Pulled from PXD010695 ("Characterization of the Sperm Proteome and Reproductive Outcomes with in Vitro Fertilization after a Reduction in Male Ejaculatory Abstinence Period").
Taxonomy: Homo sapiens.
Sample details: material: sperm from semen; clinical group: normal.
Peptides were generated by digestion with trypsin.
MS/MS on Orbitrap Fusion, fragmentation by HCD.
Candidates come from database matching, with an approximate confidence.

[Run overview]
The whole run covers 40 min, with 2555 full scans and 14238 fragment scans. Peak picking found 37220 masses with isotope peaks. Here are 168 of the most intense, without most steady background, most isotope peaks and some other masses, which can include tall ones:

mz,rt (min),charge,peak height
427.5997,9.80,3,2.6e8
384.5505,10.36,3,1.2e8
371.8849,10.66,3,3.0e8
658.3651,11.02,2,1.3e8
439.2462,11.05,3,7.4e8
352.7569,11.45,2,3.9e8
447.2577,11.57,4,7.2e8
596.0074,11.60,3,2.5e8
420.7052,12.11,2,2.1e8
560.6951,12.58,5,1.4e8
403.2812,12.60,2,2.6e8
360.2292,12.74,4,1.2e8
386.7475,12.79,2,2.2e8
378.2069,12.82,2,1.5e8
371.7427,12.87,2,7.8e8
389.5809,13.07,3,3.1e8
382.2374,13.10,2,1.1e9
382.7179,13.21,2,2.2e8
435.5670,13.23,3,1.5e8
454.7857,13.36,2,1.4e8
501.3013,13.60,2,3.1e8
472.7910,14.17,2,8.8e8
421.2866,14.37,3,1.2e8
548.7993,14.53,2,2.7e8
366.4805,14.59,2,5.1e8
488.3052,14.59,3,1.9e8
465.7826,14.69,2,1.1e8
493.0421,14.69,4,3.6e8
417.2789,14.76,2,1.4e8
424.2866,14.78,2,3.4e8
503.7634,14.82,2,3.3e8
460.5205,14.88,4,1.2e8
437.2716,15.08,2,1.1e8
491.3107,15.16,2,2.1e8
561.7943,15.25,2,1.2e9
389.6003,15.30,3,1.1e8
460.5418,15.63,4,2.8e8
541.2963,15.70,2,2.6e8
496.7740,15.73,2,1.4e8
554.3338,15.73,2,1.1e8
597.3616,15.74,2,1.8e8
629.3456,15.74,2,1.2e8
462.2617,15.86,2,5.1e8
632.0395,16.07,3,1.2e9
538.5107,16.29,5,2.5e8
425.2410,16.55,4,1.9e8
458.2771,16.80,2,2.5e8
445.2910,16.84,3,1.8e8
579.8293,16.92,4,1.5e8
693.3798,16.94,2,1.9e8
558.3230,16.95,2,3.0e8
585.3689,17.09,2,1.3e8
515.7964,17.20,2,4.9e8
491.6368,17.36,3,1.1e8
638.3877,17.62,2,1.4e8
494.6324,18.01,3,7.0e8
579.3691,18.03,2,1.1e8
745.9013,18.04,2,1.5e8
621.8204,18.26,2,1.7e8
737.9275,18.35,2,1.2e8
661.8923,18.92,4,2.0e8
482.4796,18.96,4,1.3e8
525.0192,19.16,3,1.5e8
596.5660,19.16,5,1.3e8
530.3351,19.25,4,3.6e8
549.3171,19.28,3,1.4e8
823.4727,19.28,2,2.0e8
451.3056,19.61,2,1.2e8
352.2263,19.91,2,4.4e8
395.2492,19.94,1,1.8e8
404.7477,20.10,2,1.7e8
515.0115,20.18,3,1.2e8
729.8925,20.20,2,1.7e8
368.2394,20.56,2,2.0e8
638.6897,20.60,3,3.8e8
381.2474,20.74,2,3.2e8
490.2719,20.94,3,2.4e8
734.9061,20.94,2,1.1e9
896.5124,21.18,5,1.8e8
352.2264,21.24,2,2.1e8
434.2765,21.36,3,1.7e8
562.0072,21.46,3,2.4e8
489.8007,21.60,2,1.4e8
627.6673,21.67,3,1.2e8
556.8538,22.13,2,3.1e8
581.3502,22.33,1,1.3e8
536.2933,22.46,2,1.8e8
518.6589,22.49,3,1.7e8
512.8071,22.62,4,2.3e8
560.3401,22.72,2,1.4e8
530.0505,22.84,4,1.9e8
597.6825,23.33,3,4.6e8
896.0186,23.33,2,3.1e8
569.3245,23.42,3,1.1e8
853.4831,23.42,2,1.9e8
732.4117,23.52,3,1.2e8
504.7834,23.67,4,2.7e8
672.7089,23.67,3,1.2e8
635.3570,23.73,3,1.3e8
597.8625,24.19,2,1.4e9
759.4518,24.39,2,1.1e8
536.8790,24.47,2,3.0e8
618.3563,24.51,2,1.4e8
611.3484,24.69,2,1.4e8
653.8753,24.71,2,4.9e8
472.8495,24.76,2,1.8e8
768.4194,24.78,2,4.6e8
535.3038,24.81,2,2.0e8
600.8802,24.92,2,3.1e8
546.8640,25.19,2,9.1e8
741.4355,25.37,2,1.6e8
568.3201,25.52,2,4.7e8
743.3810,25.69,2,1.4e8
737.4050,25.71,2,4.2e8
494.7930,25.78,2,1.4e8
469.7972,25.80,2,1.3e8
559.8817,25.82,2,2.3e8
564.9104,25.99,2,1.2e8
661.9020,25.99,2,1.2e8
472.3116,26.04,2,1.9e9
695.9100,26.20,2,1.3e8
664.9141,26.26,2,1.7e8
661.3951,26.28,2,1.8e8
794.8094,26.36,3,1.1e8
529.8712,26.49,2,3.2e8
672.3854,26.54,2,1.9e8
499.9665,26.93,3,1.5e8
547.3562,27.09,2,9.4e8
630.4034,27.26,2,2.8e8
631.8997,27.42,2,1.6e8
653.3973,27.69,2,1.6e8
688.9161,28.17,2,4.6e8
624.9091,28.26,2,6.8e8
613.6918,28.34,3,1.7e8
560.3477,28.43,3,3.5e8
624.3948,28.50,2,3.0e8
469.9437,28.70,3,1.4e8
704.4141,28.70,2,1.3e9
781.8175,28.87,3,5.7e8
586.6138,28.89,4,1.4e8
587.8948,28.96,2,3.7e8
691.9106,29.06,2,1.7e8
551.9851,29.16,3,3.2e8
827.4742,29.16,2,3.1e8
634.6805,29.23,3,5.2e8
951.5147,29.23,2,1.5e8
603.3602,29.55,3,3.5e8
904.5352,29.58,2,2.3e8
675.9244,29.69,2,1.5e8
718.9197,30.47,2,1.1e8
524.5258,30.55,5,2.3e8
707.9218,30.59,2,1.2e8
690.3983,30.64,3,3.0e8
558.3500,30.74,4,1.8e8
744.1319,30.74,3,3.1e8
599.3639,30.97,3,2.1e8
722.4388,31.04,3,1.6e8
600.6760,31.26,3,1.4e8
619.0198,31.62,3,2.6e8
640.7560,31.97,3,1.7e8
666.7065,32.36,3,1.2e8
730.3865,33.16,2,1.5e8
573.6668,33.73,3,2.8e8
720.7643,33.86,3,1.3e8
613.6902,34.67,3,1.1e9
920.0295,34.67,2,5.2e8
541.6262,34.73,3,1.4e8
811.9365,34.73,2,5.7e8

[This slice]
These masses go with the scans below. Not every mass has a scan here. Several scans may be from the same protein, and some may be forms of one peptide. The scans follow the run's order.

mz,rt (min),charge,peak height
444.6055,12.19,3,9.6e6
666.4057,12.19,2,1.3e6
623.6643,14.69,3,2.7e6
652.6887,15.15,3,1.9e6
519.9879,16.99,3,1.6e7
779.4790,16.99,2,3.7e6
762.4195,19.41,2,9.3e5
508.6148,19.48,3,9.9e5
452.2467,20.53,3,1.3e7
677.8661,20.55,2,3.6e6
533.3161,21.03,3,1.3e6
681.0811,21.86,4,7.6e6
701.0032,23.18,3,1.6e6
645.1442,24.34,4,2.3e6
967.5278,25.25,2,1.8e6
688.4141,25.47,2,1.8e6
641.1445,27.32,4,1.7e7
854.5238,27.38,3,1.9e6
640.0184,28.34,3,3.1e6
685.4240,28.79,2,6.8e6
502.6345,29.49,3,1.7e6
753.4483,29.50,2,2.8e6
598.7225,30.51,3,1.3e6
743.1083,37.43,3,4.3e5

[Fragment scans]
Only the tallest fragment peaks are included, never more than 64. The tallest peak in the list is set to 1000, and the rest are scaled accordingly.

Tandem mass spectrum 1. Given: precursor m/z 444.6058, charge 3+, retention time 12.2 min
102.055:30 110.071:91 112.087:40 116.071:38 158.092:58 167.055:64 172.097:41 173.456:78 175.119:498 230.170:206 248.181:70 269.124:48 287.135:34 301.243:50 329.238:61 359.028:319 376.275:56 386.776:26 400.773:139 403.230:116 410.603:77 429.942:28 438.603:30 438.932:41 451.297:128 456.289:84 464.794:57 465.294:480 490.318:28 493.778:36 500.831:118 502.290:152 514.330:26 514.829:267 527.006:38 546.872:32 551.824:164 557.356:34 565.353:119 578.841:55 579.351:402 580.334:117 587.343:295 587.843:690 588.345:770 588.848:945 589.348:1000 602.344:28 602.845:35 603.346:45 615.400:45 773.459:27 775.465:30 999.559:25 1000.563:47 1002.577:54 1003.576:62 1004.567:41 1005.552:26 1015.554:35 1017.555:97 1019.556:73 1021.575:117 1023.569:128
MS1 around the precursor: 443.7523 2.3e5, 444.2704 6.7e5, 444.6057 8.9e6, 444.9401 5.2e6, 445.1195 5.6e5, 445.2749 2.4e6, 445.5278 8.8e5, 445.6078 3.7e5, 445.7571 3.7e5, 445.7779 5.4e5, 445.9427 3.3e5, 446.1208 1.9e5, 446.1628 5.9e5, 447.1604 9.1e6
Top hit: (tmt)-VNK(tmt)EVER (0.90)
From: Glutamine amidotransferase-like class 1 domain-containing protein 3, mitochondrial (GATD3, P0DPI2)
Identified fragments:
* 175.119 = y(1)
* 403.230 = y(3)
* 1003.576 = y(6)
* 502.290 = y(6)++
* 329.238 = b(1)
* 400.773 = b(3)++
* 465.294 = b(4)++
* 514.829 = b(5)++
* 579.351 = b(6)++
* 158.092 = y(1)-NH3
* 287.135 = y(2)-NH3
* 493.778 = y(6)-NH3++
* 456.289 = b(4)-H2O++
* 301.243 = a(1)
* 438.603 = precursor-H2O+++
* 438.932 = precursor-NH3+++
* 102.055 = E immonium
* 112.087 = R-NH3 immonium
* 230.170 = intact tag

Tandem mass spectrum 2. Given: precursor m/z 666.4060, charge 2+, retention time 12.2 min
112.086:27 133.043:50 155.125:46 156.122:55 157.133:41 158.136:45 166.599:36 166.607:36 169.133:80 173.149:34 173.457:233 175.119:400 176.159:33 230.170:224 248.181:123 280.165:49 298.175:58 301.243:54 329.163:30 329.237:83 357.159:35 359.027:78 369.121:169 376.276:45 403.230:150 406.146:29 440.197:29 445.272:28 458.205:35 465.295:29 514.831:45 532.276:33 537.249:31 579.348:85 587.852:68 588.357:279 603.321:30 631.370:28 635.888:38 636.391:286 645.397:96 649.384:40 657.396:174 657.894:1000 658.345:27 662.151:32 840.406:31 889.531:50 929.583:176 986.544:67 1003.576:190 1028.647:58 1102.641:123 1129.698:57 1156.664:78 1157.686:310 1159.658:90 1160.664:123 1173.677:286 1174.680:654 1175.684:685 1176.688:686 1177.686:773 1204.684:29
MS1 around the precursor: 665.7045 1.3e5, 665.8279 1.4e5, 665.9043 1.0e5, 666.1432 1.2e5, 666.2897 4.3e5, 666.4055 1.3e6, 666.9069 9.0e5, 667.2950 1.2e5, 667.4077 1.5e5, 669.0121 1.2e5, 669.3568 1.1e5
Same neutral mass as scan 1, at another charge and at about the same time. Shared peaks include scan 1's b(1), b(4)++, b(5)++, b(6)++, y(1), y(3) and y(6).
Top hit: (tmt)-VNK(tmt)EVER (0.99)
From: Glutamine amidotransferase-like class 1 domain-containing protein 3, mitochondrial (GATD3, P0DPI2)
Identified fragments:
* 175.119 = y(1)
* 403.230 = y(3)
* 532.276 = y(4)
* 889.531 = y(5)
* 445.272 = y(5)++
* 1003.576 = y(6)
* 329.237 = b(1)
* 929.583 = b(4)
* 465.295 = b(4)++
* 1028.647 = b(5)
* 514.831 = b(5)++
* 1157.686 = b(6)
* 579.348 = b(6)++
* 986.544 = y(6)-NH3
* 301.243 = a(1)
* 1129.698 = a(6)
* 657.396 = precursor-H2O++
* 657.894 = precursor-NH3++
* 112.086 = R-NH3 immonium
* 230.170 = intact tag

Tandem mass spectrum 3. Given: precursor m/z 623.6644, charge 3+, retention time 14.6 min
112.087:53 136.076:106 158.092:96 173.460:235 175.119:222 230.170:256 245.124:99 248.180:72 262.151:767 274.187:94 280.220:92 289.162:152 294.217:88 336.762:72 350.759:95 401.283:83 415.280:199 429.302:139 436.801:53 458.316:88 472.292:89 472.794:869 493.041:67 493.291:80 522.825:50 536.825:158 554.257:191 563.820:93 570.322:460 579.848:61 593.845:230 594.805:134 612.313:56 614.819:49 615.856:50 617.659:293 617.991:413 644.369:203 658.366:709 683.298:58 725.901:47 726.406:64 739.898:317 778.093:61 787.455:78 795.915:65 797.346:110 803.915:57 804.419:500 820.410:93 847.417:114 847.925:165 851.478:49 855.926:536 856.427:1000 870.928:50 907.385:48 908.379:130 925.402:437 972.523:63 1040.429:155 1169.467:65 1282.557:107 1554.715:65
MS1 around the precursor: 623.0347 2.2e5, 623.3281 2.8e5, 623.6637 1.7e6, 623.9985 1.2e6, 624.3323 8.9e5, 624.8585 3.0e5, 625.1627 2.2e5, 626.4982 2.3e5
Top hit: (tmt)-K(tmt)LEDQNEYESR (0.99)
From: Oxysterol-binding protein-related protein 9 (OSBPL9, Q96SU4)
Identified fragments:
* 175.119 = y(1)
* 262.151 = y(2)
* 554.257 = y(4)
* 683.298 = y(5)
* 797.346 = y(6)
* 925.402 = y(7)
* 1040.429 = y(8)
* 1169.467 = y(9)
* 1282.557 = y(10)
* 294.217 = b(1)++
* 350.759 = b(2)++
* 415.280 = b(3)++
* 472.794 = b(4)++
* 536.825 = b(5)++
* 593.845 = b(6)++
* 658.366 = b(7)++
* 739.898 = b(8)++
* 804.419 = b(9)++
* 158.092 = y(1)-NH3
* 245.124 = y(2)-NH3
* 907.385 = y(7)-H2O
* 908.379 = y(7)-NH3
* 617.659 = precursor-H2O+++
* 617.991 = precursor-NH3+++
* 112.087 = R-NH3 immonium
* 136.076 = Y immonium
* 230.170 = intact tag

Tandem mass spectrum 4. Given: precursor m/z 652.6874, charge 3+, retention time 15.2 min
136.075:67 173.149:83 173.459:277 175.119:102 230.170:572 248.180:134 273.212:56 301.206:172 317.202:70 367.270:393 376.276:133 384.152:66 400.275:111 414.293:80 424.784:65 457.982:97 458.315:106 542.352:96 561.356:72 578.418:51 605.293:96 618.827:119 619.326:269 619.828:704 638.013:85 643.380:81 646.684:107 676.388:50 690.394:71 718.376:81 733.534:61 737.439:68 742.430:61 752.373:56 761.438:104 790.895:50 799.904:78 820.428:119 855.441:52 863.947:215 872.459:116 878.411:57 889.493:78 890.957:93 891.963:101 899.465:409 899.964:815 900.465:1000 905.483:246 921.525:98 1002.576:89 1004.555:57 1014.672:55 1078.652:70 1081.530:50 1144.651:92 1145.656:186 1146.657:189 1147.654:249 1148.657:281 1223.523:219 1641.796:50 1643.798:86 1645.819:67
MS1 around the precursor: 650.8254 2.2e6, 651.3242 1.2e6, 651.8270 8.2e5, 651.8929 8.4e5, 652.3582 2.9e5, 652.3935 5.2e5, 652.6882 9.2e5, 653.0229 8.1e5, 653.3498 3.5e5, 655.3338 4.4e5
Top hit: (tmt)-SC(cam)QLC(cam)TEDK(tmt)K(tmt) (0.99)
From: PTTG1IP family member 2 (PTTG1IP2, P0DTF9)
Identified fragments:
* 376.276 = y(1)
* 733.534 = y(2)
* 367.270 = y(2)++
* 424.784 = y(3)++
* 1078.652 = y(5)
* 676.388 = y(7)++
* 820.428 = y(9)++
* 317.202 = b(1)
* 605.293 = b(3)
* 718.376 = b(4)
* 878.411 = b(5)
* 1223.523 = b(8)
* 790.895 = b(9)++
* 646.684 = precursor-H2O+++
* 230.170 = intact tag
Further peaks fit a co-eluting peptide: (tmt)-ALQAEQGK(tmt)/2 at m/z 651.89, with b(2) 414.293, b(3) 542.352, y(3) 561.356, y(4) 690.394, b(5) 742.430, y(5) 761.438, y(6) 889.493, y(7) 1002.576

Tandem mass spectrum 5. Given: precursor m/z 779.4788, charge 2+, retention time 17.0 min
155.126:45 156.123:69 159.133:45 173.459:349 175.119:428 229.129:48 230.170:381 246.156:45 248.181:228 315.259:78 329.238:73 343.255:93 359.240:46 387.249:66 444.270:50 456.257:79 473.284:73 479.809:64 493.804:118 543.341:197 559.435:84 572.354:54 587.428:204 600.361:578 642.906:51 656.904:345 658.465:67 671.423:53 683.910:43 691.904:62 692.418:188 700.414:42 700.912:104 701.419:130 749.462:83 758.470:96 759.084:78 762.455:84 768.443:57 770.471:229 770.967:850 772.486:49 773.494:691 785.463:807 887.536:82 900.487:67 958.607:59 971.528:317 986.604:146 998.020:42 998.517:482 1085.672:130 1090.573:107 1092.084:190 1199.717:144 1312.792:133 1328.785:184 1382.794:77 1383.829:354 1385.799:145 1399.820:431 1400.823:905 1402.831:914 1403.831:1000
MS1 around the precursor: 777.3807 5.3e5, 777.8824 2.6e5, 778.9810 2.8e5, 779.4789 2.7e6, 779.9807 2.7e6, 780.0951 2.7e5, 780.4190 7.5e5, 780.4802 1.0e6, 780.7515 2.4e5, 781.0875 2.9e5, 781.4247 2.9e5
Top hit: (tmt)-K(tmt)ADNVVNIAR (0.99)
From: Nuclear pore complex protein Nup205 (NUP205, Q92621)
Identified fragments:
* 175.119 = y(1)
* 246.156 = y(2)
* 359.240 = y(3)
* 473.284 = y(4)
* 572.354 = y(5)
* 671.423 = y(6)
* 785.463 = y(7)
* 900.487 = y(8)
* 971.528 = y(9)
* 587.428 = b(1)
* 658.465 = b(2)
* 773.494 = b(3)
* 887.536 = b(4)
* 986.604 = b(5)
* 493.804 = b(5)++
* 1085.672 = b(6)
* 543.341 = b(6)++
* 1199.717 = b(7)
* 600.361 = b(7)++
* 1312.792 = b(8)
* 656.904 = b(8)++
* 1383.829 = b(9)
* 692.418 = b(9)++
* 229.129 = y(2)-NH3
* 456.257 = y(4)-NH3
* 768.443 = y(7)-NH3
* 683.910 = b(9)-NH3++
* 559.435 = a(1)
* 958.607 = a(5)
* 770.471 = precursor-H2O++
* 770.967 = precursor-NH3++
* 230.170 = intact tag

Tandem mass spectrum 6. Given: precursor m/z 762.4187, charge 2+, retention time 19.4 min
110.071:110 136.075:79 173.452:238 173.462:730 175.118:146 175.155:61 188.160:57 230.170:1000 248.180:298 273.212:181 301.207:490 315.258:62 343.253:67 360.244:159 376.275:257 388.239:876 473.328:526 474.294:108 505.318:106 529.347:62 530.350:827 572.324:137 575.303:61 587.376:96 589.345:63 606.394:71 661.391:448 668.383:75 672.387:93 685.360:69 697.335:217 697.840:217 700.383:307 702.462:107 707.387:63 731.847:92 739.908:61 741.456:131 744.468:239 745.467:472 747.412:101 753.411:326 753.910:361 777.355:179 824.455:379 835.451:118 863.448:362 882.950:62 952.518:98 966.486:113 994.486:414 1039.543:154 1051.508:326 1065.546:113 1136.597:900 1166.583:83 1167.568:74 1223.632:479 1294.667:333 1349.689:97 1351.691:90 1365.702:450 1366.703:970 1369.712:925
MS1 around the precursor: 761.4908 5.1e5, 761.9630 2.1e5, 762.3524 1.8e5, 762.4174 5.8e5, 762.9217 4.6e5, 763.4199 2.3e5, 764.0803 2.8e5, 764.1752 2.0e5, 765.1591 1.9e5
Top hit: (tmt)-ASPSQYMGPK(tmt) (0.99)
From: N-acyl-phosphatidylethanolamine-hydrolyzing phospholipase D (NAPEPLD, Q6IQ20)
Identified fragments:
* 376.275 = y(1)
* 473.328 = y(2)
* 530.350 = y(3)
* 661.391 = y(4)
* 824.455 = y(5)
* 952.518 = y(6)
* 1039.543 = y(7)
* 1136.597 = y(8)
* 1223.632 = y(9)
* 301.207 = b(1)
* 388.239 = b(2)
* 572.324 = b(4)
* 700.383 = b(5)
* 863.448 = b(6)
* 994.486 = b(7)
* 1051.508 = b(8)
* 273.212 = a(1)
* 360.244 = a(2)
* 672.387 = a(5)
* 835.451 = a(6)
* 966.486 = a(7)
* 753.411 = precursor-H2O++
* 753.910 = precursor-NH3++
* 136.075 = Y immonium
* 230.170 = intact tag

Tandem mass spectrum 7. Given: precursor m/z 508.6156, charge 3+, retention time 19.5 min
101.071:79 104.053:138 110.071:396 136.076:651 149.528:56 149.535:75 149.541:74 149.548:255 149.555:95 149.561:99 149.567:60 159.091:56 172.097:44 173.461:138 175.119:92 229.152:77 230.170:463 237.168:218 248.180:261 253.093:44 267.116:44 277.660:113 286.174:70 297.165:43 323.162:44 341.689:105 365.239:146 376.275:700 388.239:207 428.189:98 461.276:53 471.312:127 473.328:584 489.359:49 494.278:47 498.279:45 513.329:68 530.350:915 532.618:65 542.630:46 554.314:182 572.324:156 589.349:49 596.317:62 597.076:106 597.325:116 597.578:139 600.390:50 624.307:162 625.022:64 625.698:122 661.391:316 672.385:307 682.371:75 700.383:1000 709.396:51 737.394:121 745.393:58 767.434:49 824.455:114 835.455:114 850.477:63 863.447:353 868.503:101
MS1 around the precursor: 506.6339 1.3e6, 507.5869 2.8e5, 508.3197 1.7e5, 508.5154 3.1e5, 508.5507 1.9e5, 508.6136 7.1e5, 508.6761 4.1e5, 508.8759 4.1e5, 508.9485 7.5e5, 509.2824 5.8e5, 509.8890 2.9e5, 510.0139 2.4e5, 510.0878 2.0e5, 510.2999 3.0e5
Same neutral mass as scan 6, in a different charge state and at about the same time. The peaks in common include that scan's b(4), b(5), b(6), y(1), y(2), y(3), y(4) and y(5).
Top hit: (tmt)-ASPSQYMGPK(tmt) (0.99)
From: N-acyl-phosphatidylethanolamine-hydrolyzing phospholipase D (NAPEPLD, Q6IQ20)
Identified fragments:
* 376.275 = y(1)
* 473.328 = y(2)
* 237.168 = y(2)++
* 530.350 = y(3)
* 661.391 = y(4)
* 824.455 = y(5)
* 388.239 = b(2)
* 572.324 = b(4)
* 700.383 = b(5)
* 863.447 = b(6)
* 554.314 = b(4)-H2O
* 682.371 = b(5)-H2O
* 672.385 = a(5)
* 835.455 = a(6)
* 101.071 = Q immonium
* 104.053 = M immonium
* 136.076 = Y immonium
* 230.170 = intact tag

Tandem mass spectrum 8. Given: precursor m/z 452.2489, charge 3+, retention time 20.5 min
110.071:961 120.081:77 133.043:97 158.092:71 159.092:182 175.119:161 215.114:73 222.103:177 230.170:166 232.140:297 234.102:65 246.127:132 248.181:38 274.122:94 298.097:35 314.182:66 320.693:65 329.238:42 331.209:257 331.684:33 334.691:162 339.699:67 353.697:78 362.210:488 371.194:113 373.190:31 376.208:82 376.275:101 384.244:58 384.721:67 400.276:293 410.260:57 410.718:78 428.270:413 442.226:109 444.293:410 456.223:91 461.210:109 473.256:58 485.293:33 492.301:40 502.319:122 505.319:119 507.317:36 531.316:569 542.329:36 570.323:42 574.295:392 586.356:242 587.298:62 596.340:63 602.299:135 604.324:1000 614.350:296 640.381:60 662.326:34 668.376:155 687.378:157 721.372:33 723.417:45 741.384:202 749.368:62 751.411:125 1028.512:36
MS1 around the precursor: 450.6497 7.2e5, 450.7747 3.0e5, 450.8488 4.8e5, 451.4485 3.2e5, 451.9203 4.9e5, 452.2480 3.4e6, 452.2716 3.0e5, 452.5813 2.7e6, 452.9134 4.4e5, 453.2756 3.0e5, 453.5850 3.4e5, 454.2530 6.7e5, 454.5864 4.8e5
Top hit: (tmt)-PTWHC(cam)IVGR (0.99)
From: Dynein light chain 1, cytoplasmic (DYNLL1, P63167) (or a close relative)
Identified fragments:
* 175.119 = y(1)
* 232.140 = y(2)
* 331.209 = y(3)
* 444.293 = y(4)
* 604.324 = y(5)
* 741.384 = y(6)
* 371.194 = y(6)++
* 1028.512 = y(8)
* 428.270 = b(2)
* 614.350 = b(3)
* 751.411 = b(4)
* 376.208 = b(4)++
* 456.223 = b(5)++
* 158.092 = y(1)-NH3
* 215.114 = y(2)-NH3
* 314.182 = y(3)-NH3
* 587.298 = y(5)-NH3
* 410.260 = b(2)-H2O
* 596.340 = b(3)-H2O
* 400.276 = a(2)
* 586.356 = a(3)
* 723.417 = a(4)
* 246.127 = int C(cam)I-CO
* 274.122 = int C(cam)I
* 298.097 = int HC(cam)
* 373.190 = int C(cam)IV
* 110.071 = H immonium
* 133.043 = C(cam) immonium
* 159.092 = W immonium
* 230.170 = intact tag

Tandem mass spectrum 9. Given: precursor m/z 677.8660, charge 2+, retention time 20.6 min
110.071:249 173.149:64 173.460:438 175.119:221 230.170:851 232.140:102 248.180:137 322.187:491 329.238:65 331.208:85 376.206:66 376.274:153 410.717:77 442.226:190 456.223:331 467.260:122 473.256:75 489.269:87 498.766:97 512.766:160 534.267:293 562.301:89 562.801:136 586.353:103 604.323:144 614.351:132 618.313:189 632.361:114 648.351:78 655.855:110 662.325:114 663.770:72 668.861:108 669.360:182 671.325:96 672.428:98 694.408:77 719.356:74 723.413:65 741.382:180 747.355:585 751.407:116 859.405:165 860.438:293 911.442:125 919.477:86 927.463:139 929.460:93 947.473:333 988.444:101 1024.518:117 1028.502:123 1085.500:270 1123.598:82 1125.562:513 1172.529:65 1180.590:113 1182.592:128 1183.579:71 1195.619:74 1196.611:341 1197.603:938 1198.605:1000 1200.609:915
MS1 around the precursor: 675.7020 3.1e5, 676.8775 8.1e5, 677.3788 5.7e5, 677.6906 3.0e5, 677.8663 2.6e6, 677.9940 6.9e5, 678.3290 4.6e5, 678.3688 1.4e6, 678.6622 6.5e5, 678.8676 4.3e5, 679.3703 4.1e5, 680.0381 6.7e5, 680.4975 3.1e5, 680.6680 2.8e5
The same neutral mass as scan 8, at another charge and at about the same time. Shared peaks include that scan's b(4)++, b(5)++, y(1), y(2), y(3), y(5), y(6) and y(8).
Top hit: (tmt)-PTWHC(cam)IVGR (0.99)
From: Dynein light chain 1, cytoplasmic (DYNLL1, P63167) (or a close relative)
Identified fragments:
* 175.119 = y(1)
* 232.140 = y(2)
* 331.208 = y(3)
* 604.323 = y(5)
* 741.382 = y(6)
* 927.463 = y(7)
* 1028.502 = y(8)
* 614.351 = b(3)
* 751.407 = b(4)
* 376.206 = b(4)++
* 911.442 = b(5)
* 456.223 = b(5)++
* 1024.518 = b(6)
* 512.766 = b(6)++
* 1123.598 = b(7)
* 562.301 = b(7)++
* 586.353 = a(3)
* 723.413 = a(4)
* 668.861 = precursor-H2O++
* 669.360 = precursor-NH3++
* 110.071 = H immonium
* 230.170 = intact tag

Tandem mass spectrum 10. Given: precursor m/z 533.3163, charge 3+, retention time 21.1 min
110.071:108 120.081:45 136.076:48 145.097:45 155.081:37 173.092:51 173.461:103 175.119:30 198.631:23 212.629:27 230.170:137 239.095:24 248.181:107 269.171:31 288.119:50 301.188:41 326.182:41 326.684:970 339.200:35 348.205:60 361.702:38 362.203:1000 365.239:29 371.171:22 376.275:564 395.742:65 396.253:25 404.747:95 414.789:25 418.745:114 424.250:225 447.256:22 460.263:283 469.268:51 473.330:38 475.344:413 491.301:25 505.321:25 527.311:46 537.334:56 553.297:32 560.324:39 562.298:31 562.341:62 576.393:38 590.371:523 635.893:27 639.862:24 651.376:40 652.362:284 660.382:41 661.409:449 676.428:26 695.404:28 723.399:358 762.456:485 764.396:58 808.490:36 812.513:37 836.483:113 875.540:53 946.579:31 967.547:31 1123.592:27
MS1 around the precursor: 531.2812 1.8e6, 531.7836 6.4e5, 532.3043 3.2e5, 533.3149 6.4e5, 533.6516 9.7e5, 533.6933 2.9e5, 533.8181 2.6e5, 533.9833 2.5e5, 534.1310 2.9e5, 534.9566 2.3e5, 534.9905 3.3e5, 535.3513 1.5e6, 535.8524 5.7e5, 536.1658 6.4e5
Top hit: (tmt)-GHLDALTADVK(tmt) (0.99)
From: Nuclear pore complex protein Nup107 (NUP107, P57740)
Identified fragments:
* 376.275 = y(1)
* 475.344 = y(2)
* 590.371 = y(3)
* 661.409 = y(4)
* 762.456 = y(5)
* 875.540 = y(6)
* 946.579 = y(7)
* 424.250 = b(2)
* 212.629 = b(2)++
* 537.334 = b(3)
* 269.171 = b(3)++
* 652.362 = b(4)
* 326.684 = b(4)++
* 723.399 = b(5)
* 362.203 = b(5)++
* 836.483 = b(6)
* 418.745 = b(6)++
* 469.268 = b(7)++
* 1123.592 = b(9)
* 562.298 = b(9)++
* 460.263 = b(7)-H2O++
* 553.297 = b(9)-H2O++
* 396.253 = a(2)
* 695.404 = a(5)
* 808.490 = a(6)
* 527.311 = precursor-H2O+++
* 145.097 = int TA-CO
* 155.081 = int TA-H2O
* 173.092 = int TA
* 288.119 = int TAD
* 110.071 = H immonium
* 230.170 = intact tag

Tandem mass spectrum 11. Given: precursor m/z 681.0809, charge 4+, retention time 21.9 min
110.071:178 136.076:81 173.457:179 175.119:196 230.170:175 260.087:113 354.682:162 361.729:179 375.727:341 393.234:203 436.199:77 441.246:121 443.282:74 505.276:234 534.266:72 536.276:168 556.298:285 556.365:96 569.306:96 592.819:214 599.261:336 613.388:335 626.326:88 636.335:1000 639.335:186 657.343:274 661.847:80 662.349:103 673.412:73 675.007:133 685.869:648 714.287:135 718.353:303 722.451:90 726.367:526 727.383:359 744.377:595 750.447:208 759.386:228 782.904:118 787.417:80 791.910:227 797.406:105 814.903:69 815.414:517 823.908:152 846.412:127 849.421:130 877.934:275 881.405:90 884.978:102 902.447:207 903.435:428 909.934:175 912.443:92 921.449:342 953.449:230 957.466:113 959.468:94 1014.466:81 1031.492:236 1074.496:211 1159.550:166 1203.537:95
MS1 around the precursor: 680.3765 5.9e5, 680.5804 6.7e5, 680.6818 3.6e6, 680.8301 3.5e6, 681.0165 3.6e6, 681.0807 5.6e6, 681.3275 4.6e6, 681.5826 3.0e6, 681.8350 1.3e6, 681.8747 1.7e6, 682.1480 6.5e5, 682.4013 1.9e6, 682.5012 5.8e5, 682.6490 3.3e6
Top hit: not identified
Several fragments fit a peptide of similar m/z: (tmt)-NVLGHMQQGGAPSPFDR/3 at m/z 680.68, with y(1) 175.119, b(2) 443.282, y(4) 534.266, b(3) 556.365, b(4) 613.388, y(6) 718.353, b(5) 750.447, y(8) 846.412, y(9) 903.435, y(10) 1031.492, y(11) 1159.550

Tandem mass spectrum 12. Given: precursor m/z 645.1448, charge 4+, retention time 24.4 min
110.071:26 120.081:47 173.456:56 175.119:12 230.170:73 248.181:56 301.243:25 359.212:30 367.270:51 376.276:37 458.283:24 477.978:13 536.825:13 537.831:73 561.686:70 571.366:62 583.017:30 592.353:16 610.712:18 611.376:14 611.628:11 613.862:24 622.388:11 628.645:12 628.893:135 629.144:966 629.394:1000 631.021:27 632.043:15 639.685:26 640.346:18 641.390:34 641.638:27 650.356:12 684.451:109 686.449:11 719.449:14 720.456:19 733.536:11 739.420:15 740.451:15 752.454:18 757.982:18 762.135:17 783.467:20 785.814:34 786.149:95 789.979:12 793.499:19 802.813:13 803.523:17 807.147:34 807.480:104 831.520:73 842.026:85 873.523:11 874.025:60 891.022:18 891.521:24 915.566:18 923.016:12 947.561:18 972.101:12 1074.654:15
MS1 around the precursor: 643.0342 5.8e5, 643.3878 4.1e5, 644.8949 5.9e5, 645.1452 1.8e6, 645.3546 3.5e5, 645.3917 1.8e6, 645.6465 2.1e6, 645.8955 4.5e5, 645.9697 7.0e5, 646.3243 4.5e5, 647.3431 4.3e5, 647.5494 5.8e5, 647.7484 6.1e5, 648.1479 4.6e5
Top hit: (tmt)-EVLLFPAM(ox)K(tmt)PEDK(tmt)K(tmt) (0.99)
From: Lysine--tRNA ligase (KARS1, Q15046)
Identified fragments:
* 376.276 = y(1)
* 733.536 = y(2)
* 367.270 = y(2)++
* 1074.654 = y(5)
* 537.831 = y(5)++
* 477.978 = y(6)+++
* 789.979 = y(7)++
* 874.025 = y(9)++
* 583.017 = y(9)+++
* 947.561 = y(10)++
* 632.043 = y(10)+++
* 740.451 = y(13)+++
* 359.212 = b(1)
* 458.283 = b(2)
* 571.366 = b(3)
* 684.451 = b(4)
* 831.520 = b(5)
* 752.454 = b(9)++
* 923.016 = b(12)++
* 757.982 = y(7)-CH4SO++
* 842.026 = y(9)-CH4SO++
* 803.523 = a(5)
* 629.144 = precursor-CH4SO++++
* 120.081 = F immonium
* 230.170 = intact tag
* 629.394 = precursor-CH4SO++++ isotope

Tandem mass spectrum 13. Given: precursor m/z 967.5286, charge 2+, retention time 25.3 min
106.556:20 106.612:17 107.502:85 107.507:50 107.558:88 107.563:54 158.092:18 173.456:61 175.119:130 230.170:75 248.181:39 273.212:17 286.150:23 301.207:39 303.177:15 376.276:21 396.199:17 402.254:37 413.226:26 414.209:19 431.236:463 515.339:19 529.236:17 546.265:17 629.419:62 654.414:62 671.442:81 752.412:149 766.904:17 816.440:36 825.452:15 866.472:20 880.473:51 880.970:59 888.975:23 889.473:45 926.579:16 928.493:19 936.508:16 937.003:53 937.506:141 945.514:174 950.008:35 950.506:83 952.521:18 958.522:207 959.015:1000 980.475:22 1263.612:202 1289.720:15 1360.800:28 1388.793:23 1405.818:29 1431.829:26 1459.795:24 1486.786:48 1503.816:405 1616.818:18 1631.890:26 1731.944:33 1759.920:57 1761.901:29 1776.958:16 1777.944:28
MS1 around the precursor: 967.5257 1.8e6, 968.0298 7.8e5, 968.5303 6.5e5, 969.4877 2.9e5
Top hit: (tmt)-ATIRPWSTFVDQQR (0.99)
From: Prenylated Rab acceptor protein 1 (RABAC1, Q9UI14)
Identified fragments:
* 175.119 = y(1)
* 303.177 = y(2)
* 431.236 = y(3)
* 546.265 = y(4)
* 980.475 = y(8)
* 1263.612 = y(10)
* 766.904 = y(12)++
* 301.207 = b(1)
* 402.254 = b(2)
* 515.339 = b(3)
* 671.442 = b(4)
* 1289.720 = b(9)
* 1388.793 = b(10)
* 1503.816 = b(11)
* 752.412 = b(11)++
* 1631.890 = b(12)
* 816.440 = b(12)++
* 1759.920 = b(13)
* 880.473 = b(13)++
* 158.092 = y(1)-NH3
* 286.150 = y(2)-NH3
* 413.226 = y(3)-H2O
* 414.209 = y(3)-NH3
* 529.236 = y(4)-NH3
* 1616.818 = y(13)-NH3
* 654.414 = b(4)-NH3
* 1486.786 = b(11)-NH3
* 273.212 = a(1)
* 1360.800 = a(10)
* 1731.944 = a(13)
* 958.522 = precursor-H2O++
* 959.015 = precursor-NH3++
* 230.170 = intact tag
* 880.970 = b(13)++ isotope

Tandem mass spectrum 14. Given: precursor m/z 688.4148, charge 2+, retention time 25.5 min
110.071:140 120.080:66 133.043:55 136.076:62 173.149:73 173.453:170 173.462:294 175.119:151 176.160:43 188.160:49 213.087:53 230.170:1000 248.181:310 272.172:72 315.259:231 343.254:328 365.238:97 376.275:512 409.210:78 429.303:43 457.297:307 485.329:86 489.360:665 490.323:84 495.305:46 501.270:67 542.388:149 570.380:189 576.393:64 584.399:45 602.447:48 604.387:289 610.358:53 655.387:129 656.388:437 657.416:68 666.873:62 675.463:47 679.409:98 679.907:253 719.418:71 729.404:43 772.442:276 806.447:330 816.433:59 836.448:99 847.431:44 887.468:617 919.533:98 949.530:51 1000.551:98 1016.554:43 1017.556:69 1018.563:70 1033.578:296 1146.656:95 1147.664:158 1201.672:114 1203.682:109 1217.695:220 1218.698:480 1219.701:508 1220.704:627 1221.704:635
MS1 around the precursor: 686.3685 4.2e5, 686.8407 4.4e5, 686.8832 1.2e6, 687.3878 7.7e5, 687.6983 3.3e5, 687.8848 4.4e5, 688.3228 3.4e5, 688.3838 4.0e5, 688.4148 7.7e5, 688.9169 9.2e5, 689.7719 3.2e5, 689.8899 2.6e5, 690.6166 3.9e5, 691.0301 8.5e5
Top hit: (tmt)-LNISDDLK(tmt) (0.99)
From: Uncharacterized protein C10orf67, mitochondrial (C10orf67, Q8IYJ2)
Identified fragments:
* 376.275 = y(1)
* 489.360 = y(2)
* 604.387 = y(3)
* 719.418 = y(4)
* 806.447 = y(5)
* 919.533 = y(6)
* 1033.578 = y(7)
* 343.254 = b(1)
* 457.297 = b(2)
* 570.380 = b(3)
* 657.416 = b(4)
* 772.442 = b(5)
* 887.468 = b(6)
* 1000.551 = b(7)
* 1016.554 = y(7)-NH3
* 315.259 = a(1)
* 429.303 = a(2)
* 542.388 = a(3)
* 679.409 = precursor-H2O++
* 679.907 = precursor-NH3++
* 230.170 = intact tag

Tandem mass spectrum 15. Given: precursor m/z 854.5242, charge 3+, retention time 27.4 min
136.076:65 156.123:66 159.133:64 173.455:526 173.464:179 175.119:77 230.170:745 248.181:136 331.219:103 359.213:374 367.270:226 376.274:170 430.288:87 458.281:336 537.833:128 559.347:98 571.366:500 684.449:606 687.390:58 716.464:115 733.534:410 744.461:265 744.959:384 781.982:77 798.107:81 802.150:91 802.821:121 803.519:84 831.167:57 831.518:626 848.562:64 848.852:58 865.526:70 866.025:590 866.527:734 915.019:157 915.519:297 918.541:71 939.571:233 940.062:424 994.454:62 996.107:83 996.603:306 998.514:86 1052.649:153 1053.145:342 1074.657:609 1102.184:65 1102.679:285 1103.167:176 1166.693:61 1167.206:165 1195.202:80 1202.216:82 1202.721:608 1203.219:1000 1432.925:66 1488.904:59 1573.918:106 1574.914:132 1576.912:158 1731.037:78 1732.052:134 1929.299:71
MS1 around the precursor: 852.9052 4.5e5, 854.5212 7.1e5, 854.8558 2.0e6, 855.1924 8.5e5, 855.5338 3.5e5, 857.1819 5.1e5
Against scan 12, this peptide measures about 16.00 Da lighter. Recurring here: scan 12's b(3), b(4), b(5), y(1), y(2), y(2)++, y(5) and y(5)++. Shifted by that mass, divided by the ion's charge: that scan's b(9)++ to 744.461, b(12)++ to 915.019, y(7)++ to 781.982, y(9)++ to 866.025.
Top hit: (tmt)-EVLLFPAMK(tmt)PEDK(tmt)K(tmt) (0.99)
From: Lysine--tRNA ligase (KARS1, Q15046)
Identified fragments:
* 376.274 = y(1)
* 733.534 = y(2)
* 367.270 = y(2)++
* 848.562 = y(3)
* 1074.657 = y(5)
* 537.833 = y(5)++
* 716.464 = y(6)++
* 781.982 = y(7)++
* 1731.037 = y(9)
* 866.025 = y(9)++
* 996.107 = y(11)++
* 1052.649 = y(12)++
* 1102.184 = y(13)++
* 359.213 = b(1)
* 458.281 = b(2)
* 571.366 = b(3)
* 684.449 = b(4)
* 831.518 = b(5)
* 744.461 = b(9)++
* 915.019 = b(12)++
* 331.219 = a(1)
* 430.288 = a(2)
* 803.519 = a(5)
* 848.852 = precursor-NH3+++
* 230.170 = intact tag
* 744.959 = b(9)++ isotope
* 866.527 = y(9)++ isotope
* 915.519 = b(12)++ isotope
* 1053.145 = y(12)++ isotope
* 1732.052 = y(9) isotope

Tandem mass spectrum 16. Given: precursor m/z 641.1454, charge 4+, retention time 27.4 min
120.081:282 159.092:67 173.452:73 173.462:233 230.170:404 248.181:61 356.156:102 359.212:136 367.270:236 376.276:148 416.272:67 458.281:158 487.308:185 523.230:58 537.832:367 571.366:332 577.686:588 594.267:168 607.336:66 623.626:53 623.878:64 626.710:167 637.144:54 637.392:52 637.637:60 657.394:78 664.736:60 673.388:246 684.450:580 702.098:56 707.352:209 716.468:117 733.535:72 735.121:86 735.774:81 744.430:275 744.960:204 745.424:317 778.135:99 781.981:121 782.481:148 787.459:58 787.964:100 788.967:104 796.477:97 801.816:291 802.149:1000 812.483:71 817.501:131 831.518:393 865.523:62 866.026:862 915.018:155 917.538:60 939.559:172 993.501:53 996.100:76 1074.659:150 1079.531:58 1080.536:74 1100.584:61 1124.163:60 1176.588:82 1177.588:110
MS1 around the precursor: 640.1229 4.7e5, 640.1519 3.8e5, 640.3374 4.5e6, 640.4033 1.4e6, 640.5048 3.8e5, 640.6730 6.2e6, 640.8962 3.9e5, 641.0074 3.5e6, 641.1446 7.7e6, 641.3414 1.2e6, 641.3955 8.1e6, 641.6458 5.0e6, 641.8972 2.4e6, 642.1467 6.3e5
The same neutral mass as scan 15, in a different charge state and at about the same time. The peaks in common include scan 15's y(2), y(2)++, y(5), y(5)++, y(6)++, y(7)++, y(9)++ and y(11)++.
Top hit: (tmt)-EVLLFPAMK(tmt)PEDK(tmt)K(tmt) (0.99)
From: Lysine--tRNA ligase (KARS1, Q15046)
Identified fragments:
* 376.276 = y(1)
* 733.535 = y(2)
* 367.270 = y(2)++
* 1074.659 = y(5)
* 537.832 = y(5)++
* 716.468 = y(6)++
* 781.981 = y(7)++
* 817.501 = y(8)++
* 866.026 = y(9)++
* 577.686 = y(9)+++
* 939.559 = y(10)++
* 626.710 = y(10)+++
* 996.100 = y(11)++
* 702.098 = y(12)+++
* 735.121 = y(13)+++
* 359.212 = b(1)
* 458.281 = b(2)
* 571.366 = b(3)
* 684.450 = b(4)
* 831.518 = b(5)
* 915.018 = b(12)++
* 416.272 = y(3)-NH3++
* 657.394 = int PAMK(tmt)
* 120.081 = F immonium
* 230.170 = intact tag
* 782.481 = y(7)++ isotope

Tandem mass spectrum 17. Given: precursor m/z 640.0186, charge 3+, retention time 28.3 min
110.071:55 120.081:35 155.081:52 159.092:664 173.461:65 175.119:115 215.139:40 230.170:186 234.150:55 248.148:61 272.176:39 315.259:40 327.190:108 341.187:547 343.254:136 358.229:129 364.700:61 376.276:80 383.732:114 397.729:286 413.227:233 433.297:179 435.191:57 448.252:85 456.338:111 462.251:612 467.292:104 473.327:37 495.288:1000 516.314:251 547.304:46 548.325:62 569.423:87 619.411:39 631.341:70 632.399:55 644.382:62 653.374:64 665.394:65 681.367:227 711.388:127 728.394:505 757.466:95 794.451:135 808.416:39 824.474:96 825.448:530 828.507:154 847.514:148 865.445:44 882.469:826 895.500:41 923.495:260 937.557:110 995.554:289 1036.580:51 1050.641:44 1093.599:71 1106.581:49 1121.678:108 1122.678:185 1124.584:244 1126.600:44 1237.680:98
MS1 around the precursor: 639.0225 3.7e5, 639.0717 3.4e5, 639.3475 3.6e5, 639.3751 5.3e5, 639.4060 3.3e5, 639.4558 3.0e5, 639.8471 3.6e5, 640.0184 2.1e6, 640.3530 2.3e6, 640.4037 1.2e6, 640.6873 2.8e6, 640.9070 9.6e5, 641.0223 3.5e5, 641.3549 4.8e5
Top hit: (tmt)-QHWLEIGPPDLVER (0.99)
From: Cilia- and flagella-associated protein 95 (CFAP95, Q5VTT2)
Identified fragments:
* 175.119 = y(1)
* 516.314 = y(4)
* 631.341 = y(5)
* 728.394 = y(6)
* 364.700 = y(6)++
* 825.448 = y(7)
* 413.227 = y(7)++
* 882.469 = y(8)
* 995.554 = y(9)
* 1237.680 = y(11)
* 358.229 = b(1)
* 495.288 = b(2)
* 248.148 = b(2)++
* 681.367 = b(3)
* 341.187 = b(3)++
* 794.451 = b(4)
* 397.729 = b(4)++
* 923.495 = b(5)
* 462.251 = b(5)++
* 1036.580 = b(6)
* 1093.599 = b(7)
* 547.304 = b(7)++
* 808.416 = y(7)-NH3
* 865.445 = y(8)-NH3
* 1106.581 = y(10)-H2O
* 467.292 = a(2)
* 653.374 = a(3)
* 895.500 = a(5)
* 155.081 = int GP
* 110.071 = H immonium
* 159.092 = W immonium
* 230.170 = intact tag
Further peaks fit a co-eluting peptide: (tmt)-LLLYDGK(tmt)/2 at m/z 640.41, with y(1) 376.276, y(2) 433.297, b(2) 456.338, y(3) 548.325, b(3) 569.423, y(4) 711.388, y(5) 824.474, b(5) 847.514, y(6) 937.557

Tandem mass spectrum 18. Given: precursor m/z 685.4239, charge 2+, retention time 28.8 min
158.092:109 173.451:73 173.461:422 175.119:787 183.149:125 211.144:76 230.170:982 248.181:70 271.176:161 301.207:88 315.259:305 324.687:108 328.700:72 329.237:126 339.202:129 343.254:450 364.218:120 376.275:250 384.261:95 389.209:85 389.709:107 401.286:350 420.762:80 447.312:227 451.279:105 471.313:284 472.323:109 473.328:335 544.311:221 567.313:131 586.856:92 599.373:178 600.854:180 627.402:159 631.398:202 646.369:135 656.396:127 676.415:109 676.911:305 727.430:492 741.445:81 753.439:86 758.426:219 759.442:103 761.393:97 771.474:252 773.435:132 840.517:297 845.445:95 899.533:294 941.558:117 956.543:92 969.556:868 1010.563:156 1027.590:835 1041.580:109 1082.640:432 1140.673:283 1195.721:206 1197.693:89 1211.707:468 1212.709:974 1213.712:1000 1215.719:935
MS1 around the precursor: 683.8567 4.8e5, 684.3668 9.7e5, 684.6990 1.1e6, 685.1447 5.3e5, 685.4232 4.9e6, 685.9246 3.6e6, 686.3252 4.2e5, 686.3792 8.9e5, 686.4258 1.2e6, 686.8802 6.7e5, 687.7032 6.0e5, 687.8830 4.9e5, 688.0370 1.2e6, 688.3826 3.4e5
Top hit: (tmt)-IQQGALELLR (0.99)
From: Nuclear pore complex protein Nup205 (NUP205, Q92621)
Identified fragments:
* 175.119 = y(1)
* 401.286 = y(3)
* 771.474 = y(7)
* 899.533 = y(8)
* 1027.590 = y(9)
* 343.254 = b(1)
* 471.313 = b(2)
* 599.373 = b(3)
* 656.396 = b(4)
* 727.430 = b(5)
* 840.517 = b(6)
* 969.556 = b(7)
* 1082.640 = b(8)
* 1195.721 = b(9)
* 158.092 = y(1)-NH3
* 271.176 = y(2)-NH3
* 384.261 = y(3)-NH3
* 1010.563 = y(9)-NH3
* 315.259 = a(1)
* 941.558 = a(7)
* 676.415 = precursor-H2O++
* 676.911 = precursor-NH3++
* 230.170 = intact tag

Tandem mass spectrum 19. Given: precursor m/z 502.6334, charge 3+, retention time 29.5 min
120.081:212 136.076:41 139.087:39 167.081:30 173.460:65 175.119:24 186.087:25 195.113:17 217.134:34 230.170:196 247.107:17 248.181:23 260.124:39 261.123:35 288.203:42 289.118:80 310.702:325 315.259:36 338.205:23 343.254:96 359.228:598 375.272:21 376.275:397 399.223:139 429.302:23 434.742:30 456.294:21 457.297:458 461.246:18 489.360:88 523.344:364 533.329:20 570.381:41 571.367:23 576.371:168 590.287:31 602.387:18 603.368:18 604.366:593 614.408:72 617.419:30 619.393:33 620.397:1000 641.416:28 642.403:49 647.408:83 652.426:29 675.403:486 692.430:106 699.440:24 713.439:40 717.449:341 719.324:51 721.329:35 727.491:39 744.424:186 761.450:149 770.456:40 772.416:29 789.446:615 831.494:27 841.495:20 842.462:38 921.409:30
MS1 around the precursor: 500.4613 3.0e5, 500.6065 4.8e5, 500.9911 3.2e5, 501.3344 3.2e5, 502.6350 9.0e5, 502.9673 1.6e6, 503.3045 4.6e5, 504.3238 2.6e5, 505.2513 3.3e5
Top hit: (tmt)-LNFANPPFK(tmt) (0.99)
From: Dual specificity mitogen-activated protein kinase kinase 4 (MAP2K4, P45985)
Identified fragments:
* 376.275 = y(1)
* 523.344 = y(2)
* 620.397 = y(3)
* 310.702 = y(3)++
* 717.449 = y(4)
* 359.228 = y(4)++
* 831.494 = y(5)
* 343.254 = b(1)
* 457.297 = b(2)
* 604.366 = b(3)
* 675.403 = b(4)
* 789.446 = b(5)
* 602.387 = y(3)-H2O
* 603.368 = y(3)-NH3
* 699.440 = y(4)-H2O
* 772.416 = b(5)-NH3
* 315.259 = a(1)
* 429.302 = a(2)
* 576.371 = a(3)
* 647.408 = a(4)
* 761.450 = a(5)
* 186.087 = int AN
* 195.113 = int PP
* 120.081 = F immonium
* 230.170 = intact tag

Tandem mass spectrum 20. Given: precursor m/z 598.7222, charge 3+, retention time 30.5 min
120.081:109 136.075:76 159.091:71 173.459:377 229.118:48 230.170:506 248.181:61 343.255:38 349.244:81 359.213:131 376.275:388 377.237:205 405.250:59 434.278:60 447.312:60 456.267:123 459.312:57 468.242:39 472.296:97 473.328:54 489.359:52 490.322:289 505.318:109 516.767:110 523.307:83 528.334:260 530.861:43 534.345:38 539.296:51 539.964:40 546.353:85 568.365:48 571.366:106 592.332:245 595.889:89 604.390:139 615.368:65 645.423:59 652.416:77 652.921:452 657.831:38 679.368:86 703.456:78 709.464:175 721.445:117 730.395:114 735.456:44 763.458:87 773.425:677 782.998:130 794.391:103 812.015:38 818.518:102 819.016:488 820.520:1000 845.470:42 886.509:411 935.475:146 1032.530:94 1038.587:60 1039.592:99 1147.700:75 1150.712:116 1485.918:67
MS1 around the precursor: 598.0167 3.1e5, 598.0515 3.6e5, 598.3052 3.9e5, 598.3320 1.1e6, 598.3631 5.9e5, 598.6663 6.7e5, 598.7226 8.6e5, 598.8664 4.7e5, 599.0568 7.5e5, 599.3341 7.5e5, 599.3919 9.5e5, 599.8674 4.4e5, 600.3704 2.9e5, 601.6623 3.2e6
Top hit: (tmt)-FLPFK(tmt)VVEK(tmt) (0.99)
From: Endoplasmic reticulum chaperone BiP (HSPA5, P11021)
Identified fragments:
* 376.275 = y(1)
* 505.318 = y(2)
* 604.390 = y(3)
* 703.456 = y(4)
* 530.861 = y(5)++
* 652.921 = y(7)++
* 709.464 = y(8)++
* 377.237 = b(1)
* 490.322 = b(2)
* 546.353 = b(5)++
* 595.889 = b(6)++
* 645.423 = b(7)++
* 349.244 = a(1)
* 120.081 = F immonium
* 230.170 = intact tag

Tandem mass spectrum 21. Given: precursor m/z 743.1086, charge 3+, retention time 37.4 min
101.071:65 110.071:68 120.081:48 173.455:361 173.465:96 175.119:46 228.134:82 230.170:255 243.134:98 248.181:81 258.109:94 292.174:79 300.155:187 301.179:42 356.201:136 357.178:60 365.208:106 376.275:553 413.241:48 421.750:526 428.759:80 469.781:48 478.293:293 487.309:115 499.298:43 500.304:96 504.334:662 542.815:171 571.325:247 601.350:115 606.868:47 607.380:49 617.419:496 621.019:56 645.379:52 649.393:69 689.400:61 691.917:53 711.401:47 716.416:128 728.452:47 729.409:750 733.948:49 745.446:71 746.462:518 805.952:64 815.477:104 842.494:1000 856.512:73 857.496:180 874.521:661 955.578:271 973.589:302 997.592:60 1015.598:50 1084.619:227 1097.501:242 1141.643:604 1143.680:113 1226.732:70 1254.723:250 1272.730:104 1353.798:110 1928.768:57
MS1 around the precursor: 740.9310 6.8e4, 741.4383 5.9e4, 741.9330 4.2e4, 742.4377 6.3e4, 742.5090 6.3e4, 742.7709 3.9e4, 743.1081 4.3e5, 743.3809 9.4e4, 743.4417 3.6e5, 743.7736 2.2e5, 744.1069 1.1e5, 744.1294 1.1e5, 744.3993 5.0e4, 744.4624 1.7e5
Top hit: (tmt)-AQATQLLEGLVQELQK(tmt) (0.99)
From: Signal transducer and activator of transcription 5A (STAT5A, P42229)
Identified fragments:
* 376.275 = y(1)
* 504.334 = y(2)
* 617.419 = y(3)
* 746.462 = y(4)
* 874.521 = y(5)
* 973.589 = y(6)
* 1272.730 = y(9)
* 500.304 = b(3)
* 601.350 = b(4)
* 729.409 = b(5)
* 842.494 = b(6)
* 955.578 = b(7)
* 1084.619 = b(8)
* 1141.643 = b(9)
* 1254.723 = b(10)
* 1353.798 = b(11)
* 487.309 = y(2)-NH3
* 728.452 = y(4)-H2O
* 856.512 = y(5)-H2O
* 857.496 = y(5)-NH3
* 428.759 = y(5)-H2O++
* 478.293 = y(6)-H2O++
* 711.401 = b(5)-H2O
* 1226.732 = a(10)
* 228.134 = int VQ
* 243.134 = int LE
* 258.109 = int QE
* 300.155 = int LEG
* 357.178 = int VQE
* 413.241 = int LLEG
* 101.071 = Q immonium
* 230.170 = intact tag

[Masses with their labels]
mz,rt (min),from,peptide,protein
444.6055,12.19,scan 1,(tmt)-VNK(tmt)EVER,GATD3
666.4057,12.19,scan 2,(tmt)-VNK(tmt)EVER,GATD3
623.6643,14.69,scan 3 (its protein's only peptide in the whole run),(tmt)-K(tmt)LEDQNEYESR,OSBPL9 (rests on one peptide)
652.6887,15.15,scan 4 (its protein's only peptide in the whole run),(tmt)-SC(cam)QLC(cam)TEDK(tmt)K(tmt),PTTG1IP2 (rests on one peptide)
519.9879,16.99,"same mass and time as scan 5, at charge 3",(tmt)-K(tmt)ADNVVNIAR,NUP205
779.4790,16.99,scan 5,(tmt)-K(tmt)ADNVVNIAR,NUP205
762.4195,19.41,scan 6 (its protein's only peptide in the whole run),(tmt)-ASPSQYMGPK(tmt),NAPEPLD (rests on one peptide)
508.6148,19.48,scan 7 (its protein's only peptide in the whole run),(tmt)-ASPSQYMGPK(tmt),NAPEPLD (rests on one peptide)
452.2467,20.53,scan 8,(tmt)-PTWHC(cam)IVGR,DYNLL1 (or a close relative)
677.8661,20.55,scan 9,(tmt)-PTWHC(cam)IVGR,DYNLL1 (or a close relative)
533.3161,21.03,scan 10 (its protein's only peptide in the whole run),(tmt)-GHLDALTADVK(tmt),NUP107 (rests on one peptide)
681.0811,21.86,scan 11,no label,-
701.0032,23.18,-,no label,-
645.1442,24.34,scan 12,(tmt)-EVLLFPAM(ox)K(tmt)PEDK(tmt)K(tmt),KARS1
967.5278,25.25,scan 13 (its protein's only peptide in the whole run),(tmt)-ATIRPWSTFVDQQR,RABAC1 (rests on one peptide)
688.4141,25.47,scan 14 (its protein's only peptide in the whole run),(tmt)-LNISDDLK(tmt),C10orf67 (rests on one peptide)
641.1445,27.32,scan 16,(tmt)-EVLLFPAMK(tmt)PEDK(tmt)K(tmt),KARS1
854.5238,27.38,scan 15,(tmt)-EVLLFPAMK(tmt)PEDK(tmt)K(tmt),KARS1
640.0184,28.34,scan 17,(tmt)-QHWLEIGPPDLVER,CFAP95
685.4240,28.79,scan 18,(tmt)-IQQGALELLR,NUP205
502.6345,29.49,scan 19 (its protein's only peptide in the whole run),(tmt)-LNFANPPFK(tmt),MAP2K4 (rests on one peptide)
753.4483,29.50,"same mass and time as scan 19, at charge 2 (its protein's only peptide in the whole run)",(tmt)-LNFANPPFK(tmt),MAP2K4 (rests on one peptide)
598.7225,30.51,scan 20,(tmt)-FLPFK(tmt)VVEK(tmt),HSPA5
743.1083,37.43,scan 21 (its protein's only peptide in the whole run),(tmt)-AQATQLLEGLVQELQK(tmt),STAT5A (rests on one peptide)

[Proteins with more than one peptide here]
- Scans 5 and 18: 2 peptides of Nuclear pore complex protein Nup205 (NUP205, Q92621). These scans cover residues 892-901 and 1566-1575 of its 2012 residues.